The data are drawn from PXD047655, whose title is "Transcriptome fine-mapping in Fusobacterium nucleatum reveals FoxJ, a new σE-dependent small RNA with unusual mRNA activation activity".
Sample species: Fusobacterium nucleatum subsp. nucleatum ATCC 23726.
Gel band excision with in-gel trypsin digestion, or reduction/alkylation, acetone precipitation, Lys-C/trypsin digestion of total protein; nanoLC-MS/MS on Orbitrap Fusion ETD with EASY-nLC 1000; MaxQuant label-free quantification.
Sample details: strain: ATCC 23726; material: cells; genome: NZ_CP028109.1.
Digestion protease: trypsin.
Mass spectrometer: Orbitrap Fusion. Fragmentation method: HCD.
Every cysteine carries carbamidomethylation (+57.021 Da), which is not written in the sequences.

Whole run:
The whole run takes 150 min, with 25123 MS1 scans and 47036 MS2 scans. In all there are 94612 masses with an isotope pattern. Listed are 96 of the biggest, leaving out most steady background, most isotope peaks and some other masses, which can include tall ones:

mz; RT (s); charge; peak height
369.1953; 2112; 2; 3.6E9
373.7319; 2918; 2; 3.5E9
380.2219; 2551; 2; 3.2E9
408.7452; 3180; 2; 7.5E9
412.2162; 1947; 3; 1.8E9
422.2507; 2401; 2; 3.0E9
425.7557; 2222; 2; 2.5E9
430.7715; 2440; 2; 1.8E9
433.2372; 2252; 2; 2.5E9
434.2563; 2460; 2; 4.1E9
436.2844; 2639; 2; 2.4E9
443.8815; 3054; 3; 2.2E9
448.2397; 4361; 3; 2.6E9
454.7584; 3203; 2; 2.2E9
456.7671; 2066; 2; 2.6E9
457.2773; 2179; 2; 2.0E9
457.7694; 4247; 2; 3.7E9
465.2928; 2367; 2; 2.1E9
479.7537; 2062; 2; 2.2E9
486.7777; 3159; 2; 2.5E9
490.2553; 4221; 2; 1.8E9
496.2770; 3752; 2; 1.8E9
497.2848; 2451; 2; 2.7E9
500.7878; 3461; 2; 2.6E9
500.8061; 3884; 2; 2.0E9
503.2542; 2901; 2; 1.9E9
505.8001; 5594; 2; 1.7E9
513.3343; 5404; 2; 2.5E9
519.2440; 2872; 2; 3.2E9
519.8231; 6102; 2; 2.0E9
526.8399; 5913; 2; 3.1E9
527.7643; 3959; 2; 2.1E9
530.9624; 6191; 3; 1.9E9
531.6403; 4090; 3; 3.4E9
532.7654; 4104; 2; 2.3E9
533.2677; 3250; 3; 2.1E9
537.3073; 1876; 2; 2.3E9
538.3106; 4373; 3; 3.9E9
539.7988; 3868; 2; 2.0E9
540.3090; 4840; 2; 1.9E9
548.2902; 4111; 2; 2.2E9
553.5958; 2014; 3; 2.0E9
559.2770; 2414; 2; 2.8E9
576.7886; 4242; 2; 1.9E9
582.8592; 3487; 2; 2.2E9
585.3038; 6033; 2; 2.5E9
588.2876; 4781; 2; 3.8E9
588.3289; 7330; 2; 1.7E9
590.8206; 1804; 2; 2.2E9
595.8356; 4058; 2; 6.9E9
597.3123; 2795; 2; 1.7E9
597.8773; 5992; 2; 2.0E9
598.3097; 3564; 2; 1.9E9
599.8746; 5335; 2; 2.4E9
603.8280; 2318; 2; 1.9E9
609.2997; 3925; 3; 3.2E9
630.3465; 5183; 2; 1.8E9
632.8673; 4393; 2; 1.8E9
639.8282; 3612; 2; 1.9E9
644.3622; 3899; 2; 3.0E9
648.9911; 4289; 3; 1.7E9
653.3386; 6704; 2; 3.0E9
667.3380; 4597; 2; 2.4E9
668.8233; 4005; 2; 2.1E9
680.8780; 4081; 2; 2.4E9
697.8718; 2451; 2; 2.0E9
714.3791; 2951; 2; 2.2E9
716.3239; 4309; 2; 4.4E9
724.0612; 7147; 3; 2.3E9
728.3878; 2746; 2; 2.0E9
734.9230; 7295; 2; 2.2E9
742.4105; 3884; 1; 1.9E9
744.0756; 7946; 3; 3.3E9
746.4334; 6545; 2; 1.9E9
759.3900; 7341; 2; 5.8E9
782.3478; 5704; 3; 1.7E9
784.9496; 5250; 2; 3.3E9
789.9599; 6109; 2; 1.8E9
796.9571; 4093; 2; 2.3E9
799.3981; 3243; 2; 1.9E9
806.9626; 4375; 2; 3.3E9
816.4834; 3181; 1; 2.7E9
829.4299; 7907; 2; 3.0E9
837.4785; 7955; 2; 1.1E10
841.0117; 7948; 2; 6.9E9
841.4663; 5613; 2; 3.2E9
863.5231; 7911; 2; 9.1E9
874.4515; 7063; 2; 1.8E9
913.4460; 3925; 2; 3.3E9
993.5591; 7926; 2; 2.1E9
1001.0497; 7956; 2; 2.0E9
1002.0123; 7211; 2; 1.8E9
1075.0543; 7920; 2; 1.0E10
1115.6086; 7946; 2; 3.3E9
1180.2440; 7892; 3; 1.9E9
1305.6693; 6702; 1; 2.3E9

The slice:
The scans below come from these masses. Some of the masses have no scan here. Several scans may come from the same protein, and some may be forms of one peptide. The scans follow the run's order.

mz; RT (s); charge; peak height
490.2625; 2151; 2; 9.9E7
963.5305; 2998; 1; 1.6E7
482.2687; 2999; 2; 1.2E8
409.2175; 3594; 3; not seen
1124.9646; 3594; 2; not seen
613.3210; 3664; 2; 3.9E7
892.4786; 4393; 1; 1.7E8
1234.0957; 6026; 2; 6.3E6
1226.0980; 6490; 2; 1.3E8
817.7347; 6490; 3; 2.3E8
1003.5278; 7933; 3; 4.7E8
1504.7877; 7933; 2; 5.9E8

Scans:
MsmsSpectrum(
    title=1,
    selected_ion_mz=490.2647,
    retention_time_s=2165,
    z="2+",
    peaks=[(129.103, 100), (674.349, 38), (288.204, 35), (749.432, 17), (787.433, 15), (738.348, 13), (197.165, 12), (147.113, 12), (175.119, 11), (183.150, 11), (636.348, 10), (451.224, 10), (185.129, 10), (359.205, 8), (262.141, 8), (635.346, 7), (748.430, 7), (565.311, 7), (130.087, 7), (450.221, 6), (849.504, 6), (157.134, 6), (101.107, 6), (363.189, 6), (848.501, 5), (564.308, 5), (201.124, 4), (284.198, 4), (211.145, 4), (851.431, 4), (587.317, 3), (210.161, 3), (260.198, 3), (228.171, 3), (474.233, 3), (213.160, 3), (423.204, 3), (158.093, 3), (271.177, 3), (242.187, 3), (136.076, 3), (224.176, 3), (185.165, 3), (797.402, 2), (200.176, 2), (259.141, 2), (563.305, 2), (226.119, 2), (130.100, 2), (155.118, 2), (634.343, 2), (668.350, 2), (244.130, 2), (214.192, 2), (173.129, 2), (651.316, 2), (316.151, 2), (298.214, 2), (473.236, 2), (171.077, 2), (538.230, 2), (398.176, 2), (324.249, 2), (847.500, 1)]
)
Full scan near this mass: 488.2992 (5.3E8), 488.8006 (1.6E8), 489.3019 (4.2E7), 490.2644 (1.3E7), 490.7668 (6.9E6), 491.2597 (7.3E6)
Fragment matches: 175.119 -> y1 +R | 423.204 -> y3 +M(+15.99)T | 538.230 -> y4 +D | 651.316 -> y5 +L | 738.348 -> y6 +S | 851.431 -> y7 +I | 242.187 -> b2 +KI | 158.093 -> y1-17 | 259.141 -> y2-17 | 359.205 -> y3-64 | 474.233 -> y4-64 | 587.317 -> y5-64 | 674.349 -> y6-64 | 787.433 -> y7-64 | 224.176 -> b2-18 | 101.107 -> a1 | 214.192 -> a2
Proposed sequence: KISLDM(+15.99)TR [0.90]
From: Elongation factor G (fusA, Q8R602)

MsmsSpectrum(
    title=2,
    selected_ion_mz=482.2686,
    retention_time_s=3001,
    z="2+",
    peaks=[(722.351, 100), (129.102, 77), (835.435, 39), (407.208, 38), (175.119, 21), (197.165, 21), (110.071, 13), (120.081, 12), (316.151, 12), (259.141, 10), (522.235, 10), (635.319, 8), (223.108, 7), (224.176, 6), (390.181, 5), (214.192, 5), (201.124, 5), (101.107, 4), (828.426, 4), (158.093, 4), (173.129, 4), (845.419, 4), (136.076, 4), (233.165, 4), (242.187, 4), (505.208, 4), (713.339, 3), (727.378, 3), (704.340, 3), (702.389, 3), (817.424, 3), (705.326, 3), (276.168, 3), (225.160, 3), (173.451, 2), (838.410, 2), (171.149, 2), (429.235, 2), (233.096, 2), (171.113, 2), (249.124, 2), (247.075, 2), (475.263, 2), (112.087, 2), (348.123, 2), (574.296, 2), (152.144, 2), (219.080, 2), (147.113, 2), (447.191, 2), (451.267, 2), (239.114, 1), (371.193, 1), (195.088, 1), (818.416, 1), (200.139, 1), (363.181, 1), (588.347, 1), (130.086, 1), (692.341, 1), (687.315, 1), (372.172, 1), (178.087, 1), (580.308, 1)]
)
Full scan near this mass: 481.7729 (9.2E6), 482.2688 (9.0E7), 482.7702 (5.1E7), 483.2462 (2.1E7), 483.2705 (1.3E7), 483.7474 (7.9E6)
Against scan 1, the neutral mass is about 15.99 Da lighter. The peaks in common include scan 1's b2 and y1. Moved by the same mass: that scan's y3 to 407.208, y4 to 522.235, y5 to 635.319, y6 to 722.351, y7 to 835.435.
Fragment matches: 175.119 -> y1 +R | 276.168 -> y2 +T | 407.208 -> y3 +M | 522.235 -> y4 +D | 635.319 -> y5 +L | 722.351 -> y6 +S | 835.435 -> y7 +I | 242.187 -> b2 +KI | 158.093 -> y1-17 | 259.141 -> y2-17 | 390.181 -> y3-17 | 505.208 -> y4-17 | 704.340 -> y6-18 | 705.326 -> y6-17 | 817.424 -> y7-18 | 818.416 -> y7-17 | 224.176 -> b2-18 | 225.160 -> b2-17 | 101.107 -> a1 | 214.192 -> a2 | 173.129 -> int. IS-28 | 201.124 -> int. IS | 219.080 -> int. DM-28 | 233.096 -> int. MT | 247.075 -> int. DM | 316.151 -> int. SLD | 348.123 -> int. DMT | 429.235 -> int. ISLD | 447.191 -> int. SLDM | 112.087 -> imm. R-17
Proposed sequence: KISLDMTR [0.99]
From: Elongation factor G (fusA, Q8R602)
Probable second peptide in the scan: HTFEYLR (2+, m/z 483.25): 239.114 -> b2 | 451.267 -> y3 | 580.308 -> y4 | 727.378 -> y5 | 828.426 -> y6

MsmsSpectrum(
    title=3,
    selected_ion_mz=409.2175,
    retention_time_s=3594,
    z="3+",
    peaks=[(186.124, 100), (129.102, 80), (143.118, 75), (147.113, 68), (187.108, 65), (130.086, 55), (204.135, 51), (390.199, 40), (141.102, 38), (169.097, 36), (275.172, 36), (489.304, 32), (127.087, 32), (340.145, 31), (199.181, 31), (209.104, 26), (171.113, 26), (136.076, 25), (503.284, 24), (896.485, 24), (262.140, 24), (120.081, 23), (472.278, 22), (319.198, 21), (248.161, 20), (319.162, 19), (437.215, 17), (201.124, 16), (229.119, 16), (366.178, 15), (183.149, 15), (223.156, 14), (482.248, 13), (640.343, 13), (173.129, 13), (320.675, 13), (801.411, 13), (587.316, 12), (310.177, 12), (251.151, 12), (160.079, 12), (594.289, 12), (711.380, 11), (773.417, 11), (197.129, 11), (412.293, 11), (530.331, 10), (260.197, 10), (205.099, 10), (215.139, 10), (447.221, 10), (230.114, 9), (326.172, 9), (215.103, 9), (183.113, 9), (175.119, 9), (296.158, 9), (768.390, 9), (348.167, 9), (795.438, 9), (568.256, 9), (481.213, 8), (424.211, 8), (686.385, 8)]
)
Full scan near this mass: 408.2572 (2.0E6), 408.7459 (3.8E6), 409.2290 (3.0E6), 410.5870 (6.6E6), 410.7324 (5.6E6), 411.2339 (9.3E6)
Fragment matches: 147.113 -> y1 +K | 204.135 -> y2 +G | 275.172 -> y3 +A | 390.199 -> y4 +D | 503.284 -> y5 +I | 640.343 -> y6 +H | 320.675 -> y6^2+ | 711.380 -> y7 +A | 129.102 -> y1-18 | 130.086 -> y1-17 | 187.108 -> y2-17 | 186.124 -> a2 | 340.145 -> int. MAH | 366.178 -> int. HID | 437.215 -> int. AHID
Proposed sequence: NVGIMAHIDAGK [0.99]
From: Elongation factor G (fusA, Q8R602)

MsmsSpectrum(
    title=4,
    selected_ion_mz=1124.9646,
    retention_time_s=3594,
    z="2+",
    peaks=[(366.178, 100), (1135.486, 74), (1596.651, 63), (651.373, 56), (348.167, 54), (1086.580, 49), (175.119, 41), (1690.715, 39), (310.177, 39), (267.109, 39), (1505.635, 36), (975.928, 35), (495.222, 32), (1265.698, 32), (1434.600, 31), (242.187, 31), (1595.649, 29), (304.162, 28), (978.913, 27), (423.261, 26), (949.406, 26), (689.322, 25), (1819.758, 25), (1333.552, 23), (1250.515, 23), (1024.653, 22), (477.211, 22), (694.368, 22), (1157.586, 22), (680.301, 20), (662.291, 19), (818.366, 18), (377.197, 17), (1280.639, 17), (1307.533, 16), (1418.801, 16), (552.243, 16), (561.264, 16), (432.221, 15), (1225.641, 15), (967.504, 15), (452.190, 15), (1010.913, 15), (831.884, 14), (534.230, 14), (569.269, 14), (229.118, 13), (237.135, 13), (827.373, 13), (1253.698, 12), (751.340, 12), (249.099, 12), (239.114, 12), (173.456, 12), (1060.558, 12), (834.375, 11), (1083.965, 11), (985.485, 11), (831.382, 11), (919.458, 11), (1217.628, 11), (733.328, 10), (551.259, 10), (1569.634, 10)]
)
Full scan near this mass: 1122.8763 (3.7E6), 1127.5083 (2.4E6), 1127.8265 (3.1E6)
Fragment matches: 175.119 -> y1 +R | 304.162 -> y2 +E | 432.221 -> y3 +Q | 561.264 -> y4 +E | 689.322 -> y5 +Q | 818.366 -> y6 +E | 949.406 -> y7 +M | 1135.486 -> y8 +W | 1250.515 -> y9 +D | 1569.634 -> y12 +ATM(+15.99) | 1010.913 -> y16^2+ | 229.118 -> b2 +EV | 366.178 -> b3 +H | 495.222 -> b4 +E | 552.243 -> b5 +G | 680.301 -> b6 +Q | 751.340 -> b7 +A | 1333.552 -> y10-64 | 1434.600 -> y11-64 | 1505.635 -> y12-64 | 1690.715 -> y14-64 | 1819.758 -> y15-64 | 978.913 -> y16-64^2+ | 348.167 -> b3-18 | 477.211 -> b4-18 | 534.230 -> b5-18 | 662.291 -> b6-18 | 733.328 -> b7-18 | 834.375 -> b8-18 | 452.190 -> int. HEGQ
Proposed sequence: EVHEGQATM(+15.99)DWMEQEQER [0.99]
From: Elongation factor G (fusA, Q8R602)

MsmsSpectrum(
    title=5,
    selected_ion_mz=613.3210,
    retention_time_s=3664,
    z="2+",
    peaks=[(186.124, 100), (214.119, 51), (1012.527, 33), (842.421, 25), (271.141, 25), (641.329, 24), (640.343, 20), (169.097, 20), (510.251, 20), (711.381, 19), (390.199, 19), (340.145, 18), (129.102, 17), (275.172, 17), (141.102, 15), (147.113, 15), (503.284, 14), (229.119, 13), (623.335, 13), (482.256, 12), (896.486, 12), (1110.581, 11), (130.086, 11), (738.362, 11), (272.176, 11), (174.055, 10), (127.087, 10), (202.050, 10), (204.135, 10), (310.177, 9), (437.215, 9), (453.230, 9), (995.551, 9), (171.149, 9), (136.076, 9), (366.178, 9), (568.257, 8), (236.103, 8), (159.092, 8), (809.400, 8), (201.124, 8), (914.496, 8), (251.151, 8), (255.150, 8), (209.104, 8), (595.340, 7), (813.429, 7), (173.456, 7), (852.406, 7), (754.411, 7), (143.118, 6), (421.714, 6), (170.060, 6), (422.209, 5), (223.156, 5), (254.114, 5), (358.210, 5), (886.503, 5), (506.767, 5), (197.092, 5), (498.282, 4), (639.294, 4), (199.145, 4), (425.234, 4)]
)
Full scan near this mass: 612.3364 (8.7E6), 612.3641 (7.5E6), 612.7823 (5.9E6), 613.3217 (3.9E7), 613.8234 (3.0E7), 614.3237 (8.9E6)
Same neutral mass as scan 3, at another charge. The peaks in common include that scan's y1, y2, y3, y4, y5, y6 and y7.
Fragment matches: 147.113 -> y1 +K | 204.135 -> y2 +G | 275.172 -> y3 +A | 390.199 -> y4 +D | 503.284 -> y5 +I | 640.343 -> y6 +H | 711.381 -> y7 +A | 842.421 -> y8 +M | 421.714 -> y8^2+ | 1012.527 -> y10 +GI | 506.767 -> y10^2+ | 214.119 -> b2 +NV | 271.141 -> b3 +G | 129.102 -> y1-18 | 130.086 -> y1-17 | 197.092 -> b2-17 | 254.114 -> b3-17 | 186.124 -> a2 | 201.124 -> int. ID-28 | 209.104 -> int. AH | 223.156 -> int. HI-28 | 229.119 -> int. ID | 251.151 -> int. HI | 340.145 -> int. MAH | 366.178 -> int. HID | 437.215 -> int. AHID | 453.230 -> int. IMAH
Proposed sequence: NVGIMAHIDAGK [0.99]
From: Elongation factor G (fusA, Q8R602)

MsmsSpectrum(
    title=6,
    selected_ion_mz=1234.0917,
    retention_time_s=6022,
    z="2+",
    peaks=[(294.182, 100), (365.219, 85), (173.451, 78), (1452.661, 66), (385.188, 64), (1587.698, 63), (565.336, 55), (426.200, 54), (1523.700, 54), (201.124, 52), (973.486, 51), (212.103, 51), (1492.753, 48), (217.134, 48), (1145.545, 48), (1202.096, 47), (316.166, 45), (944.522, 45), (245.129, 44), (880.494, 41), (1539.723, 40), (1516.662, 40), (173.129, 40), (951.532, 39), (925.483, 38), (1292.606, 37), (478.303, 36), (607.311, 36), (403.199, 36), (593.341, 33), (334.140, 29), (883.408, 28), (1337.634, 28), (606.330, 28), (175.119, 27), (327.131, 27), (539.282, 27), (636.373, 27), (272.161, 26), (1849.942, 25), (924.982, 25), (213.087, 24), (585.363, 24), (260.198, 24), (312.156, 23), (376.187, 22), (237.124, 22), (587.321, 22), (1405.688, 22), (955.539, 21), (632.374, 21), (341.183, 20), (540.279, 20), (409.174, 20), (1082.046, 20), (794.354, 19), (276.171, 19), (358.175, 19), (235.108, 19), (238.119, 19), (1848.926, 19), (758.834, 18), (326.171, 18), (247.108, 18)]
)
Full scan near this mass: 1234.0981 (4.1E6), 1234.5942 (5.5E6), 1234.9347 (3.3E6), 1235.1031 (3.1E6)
Fragment matches: 294.182 -> y2 +FK | 365.219 -> y3 +A | 478.303 -> y4 +L | 565.336 -> y5 +S | 636.373 -> y6 +A | 880.494 -> y8 +PF | 951.532 -> y9 +A | 212.103 -> b2 +NP | 327.131 -> b3 +D | 426.200 -> b4 +V | 539.282 -> b5 +L | 1516.662 -> b13 | 758.834 -> b13^2+ | 1587.698 -> b14 +A | 794.354 -> b14^2+ | 276.171 -> y2-18 | 409.174 -> b4-17 | 1337.634 -> b12-64 | 1452.661 -> b13-64 | 1523.700 -> b14-64 | 1202.096 -> prec-64^2+ | 272.161 -> int. ASL | 312.156 -> int. PDV | 316.166 -> int. APF | 403.199 -> int. PFAS | 587.321 -> int. PFASLA
Proposed sequence: NPDVLIDREM(+15.99)SDDAPFASLAFK [0.99]
From: a variant or close relative of Elongation factor G (fusA, Q8R602)

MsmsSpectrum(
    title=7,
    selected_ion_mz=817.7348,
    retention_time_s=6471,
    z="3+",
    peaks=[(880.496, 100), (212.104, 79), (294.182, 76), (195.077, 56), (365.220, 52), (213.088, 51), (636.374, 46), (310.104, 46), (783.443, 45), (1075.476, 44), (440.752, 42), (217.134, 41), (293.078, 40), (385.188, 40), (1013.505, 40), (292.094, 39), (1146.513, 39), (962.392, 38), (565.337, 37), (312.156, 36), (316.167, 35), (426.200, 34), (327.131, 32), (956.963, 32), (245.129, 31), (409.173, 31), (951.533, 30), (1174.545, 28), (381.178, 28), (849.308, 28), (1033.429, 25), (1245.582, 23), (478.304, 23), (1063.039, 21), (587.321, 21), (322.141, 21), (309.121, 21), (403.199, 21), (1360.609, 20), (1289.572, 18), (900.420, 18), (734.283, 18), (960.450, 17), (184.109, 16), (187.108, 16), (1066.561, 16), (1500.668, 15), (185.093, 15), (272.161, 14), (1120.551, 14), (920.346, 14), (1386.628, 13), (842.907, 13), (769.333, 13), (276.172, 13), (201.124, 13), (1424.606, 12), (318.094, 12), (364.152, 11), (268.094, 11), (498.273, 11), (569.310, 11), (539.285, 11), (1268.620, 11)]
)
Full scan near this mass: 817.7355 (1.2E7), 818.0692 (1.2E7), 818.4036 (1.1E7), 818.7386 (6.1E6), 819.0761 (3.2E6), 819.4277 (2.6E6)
Compared with scan 6, this peptide measures about 15.99 Da lighter. Shared peaks include scan 6's b5, y2, y3, y4, y5, y6, y8 and y9. Moved by the same mass: scan 6's b13 to 1500.668.
Fragment matches: 294.182 -> y2 +FK | 365.220 -> y3 +A | 478.304 -> y4 +L | 565.337 -> y5 +S | 636.374 -> y6 +A | 783.443 -> y7 +F | 880.496 -> y8 +P | 440.752 -> y8^2+ | 951.533 -> y9 +A | 1066.561 -> y10 +D | 1268.620 -> y12 +SD | 842.907 -> y15^2+ +REM | 900.420 -> y16^2+ +D | 956.963 -> y17^2+ +I | 1013.505 -> y18^2+ +L | 1063.039 -> y19^2+ +V | 1120.551 -> y20^2+ +D | 212.104 -> b2 +NP | 327.131 -> b3 +D | 426.200 -> b4 +V | 539.285 -> b5 +L | 1500.668 -> b13 | 276.172 -> y2-18 | 195.077 -> b2-17 | 309.121 -> b3-18 | 310.104 -> b3-17 | 409.173 -> b4-17 | 184.109 -> a2 | 185.093 -> int. PD-28 | 201.124 -> int. SL | 213.088 -> int. PD | 217.134 -> int. PF-28 | 245.129 -> int. PF | 272.161 -> int. ASL | 312.156 -> int. PDV | 316.167 -> int. APF | 318.094 -> int. SDD | 403.199 -> int. PFAS | 587.321 -> int. PFASLA
Proposed sequence: NPDVLIDREMSDDAPFASLAFK [0.99]
From: a variant or close relative of Elongation factor G (fusA, Q8R602)

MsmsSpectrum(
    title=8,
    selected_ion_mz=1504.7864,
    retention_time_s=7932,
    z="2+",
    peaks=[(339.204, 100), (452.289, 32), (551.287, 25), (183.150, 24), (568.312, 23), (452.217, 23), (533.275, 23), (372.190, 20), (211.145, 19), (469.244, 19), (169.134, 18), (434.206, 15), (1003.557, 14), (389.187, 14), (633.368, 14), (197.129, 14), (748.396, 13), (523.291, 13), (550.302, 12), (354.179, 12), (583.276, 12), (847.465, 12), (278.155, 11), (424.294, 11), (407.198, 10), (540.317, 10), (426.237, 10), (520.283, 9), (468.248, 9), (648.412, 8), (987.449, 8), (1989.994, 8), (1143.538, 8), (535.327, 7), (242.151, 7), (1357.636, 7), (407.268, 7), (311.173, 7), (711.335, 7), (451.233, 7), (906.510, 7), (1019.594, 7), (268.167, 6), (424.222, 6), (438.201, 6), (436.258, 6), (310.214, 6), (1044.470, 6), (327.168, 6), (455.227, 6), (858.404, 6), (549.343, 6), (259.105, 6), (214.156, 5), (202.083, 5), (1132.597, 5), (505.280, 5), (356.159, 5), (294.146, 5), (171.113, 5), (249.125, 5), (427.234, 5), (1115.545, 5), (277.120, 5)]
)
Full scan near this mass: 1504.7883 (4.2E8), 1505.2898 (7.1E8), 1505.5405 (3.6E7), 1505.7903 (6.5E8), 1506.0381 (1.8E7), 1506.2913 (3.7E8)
Fragment matches: 278.155 -> y2 +MK | 407.198 -> y3 +E | 520.283 -> y4 +I | 633.368 -> y5 +L | 748.396 -> y6 +D | 847.465 -> y7 +V | 1003.557 -> y9 +GV | 1132.597 -> y10 +E | 1989.994 -> y18 | 171.113 -> b2 +LG | 372.190 -> b4 +SN | 469.244 -> b5 +P | 568.312 -> b6 +V | 906.510 -> b9 +PIQ | 1019.594 -> b10 +I | 389.187 -> y3-18 | 354.179 -> b4-18 | 451.233 -> b5-18 | 452.217 -> b5-17 | 550.302 -> b6-18 | 551.287 -> b6-17 | 540.317 -> a6 | 242.151 -> int. IGA | 259.105 -> int. GSN | 268.167 -> int. PIG | 310.214 -> int. VPI | 311.173 -> int. NPV | 339.204 -> int. PIQ | 356.159 -> int. GSNP | 407.268 -> int. PVPI | 452.289 -> int. PIQI | 468.248 -> int. PIGAE | 535.327 -> int. PVPIQ | 549.343 -> int. PIQIP | 583.276 -> int. PIGAED | 648.412 -> int. PVPIQI
Proposed sequence: LGSNPVPIQIPIGAEDQFEGVVDLIEMK [0.99]
From: Elongation factor G (fusA, Q8R602)

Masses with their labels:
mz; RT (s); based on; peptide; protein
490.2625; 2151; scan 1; KISLDM(+15.99)TR; fusA
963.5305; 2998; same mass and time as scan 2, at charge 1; KISLDMTR; fusA
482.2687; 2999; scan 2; KISLDMTR; fusA
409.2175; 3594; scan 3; NVGIMAHIDAGK; fusA
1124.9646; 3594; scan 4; EVHEGQATM(+15.99)DWMEQEQER; fusA
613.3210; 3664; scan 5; NVGIMAHIDAGK; fusA
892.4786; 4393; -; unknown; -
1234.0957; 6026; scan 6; NPDVLIDREM(+15.99)SDDAPFASLAFK; a variant or close relative of fusA
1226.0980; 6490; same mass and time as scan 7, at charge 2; NPDVLIDREMSDDAPFASLAFK; a variant or close relative of fusA
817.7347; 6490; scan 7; NPDVLIDREMSDDAPFASLAFK; a variant or close relative of fusA
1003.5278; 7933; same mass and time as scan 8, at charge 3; LGSNPVPIQIPIGAEDQFEGVVDLIEMK; fusA
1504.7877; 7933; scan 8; LGSNPVPIQIPIGAEDQFEGVVDLIEMK; fusA

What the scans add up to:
- Scans 1, 2, 3, 4, 5, 6, 7 and 8: 5 peptides of Elongation factor G (fusA, Q8R602) or of its close relatives.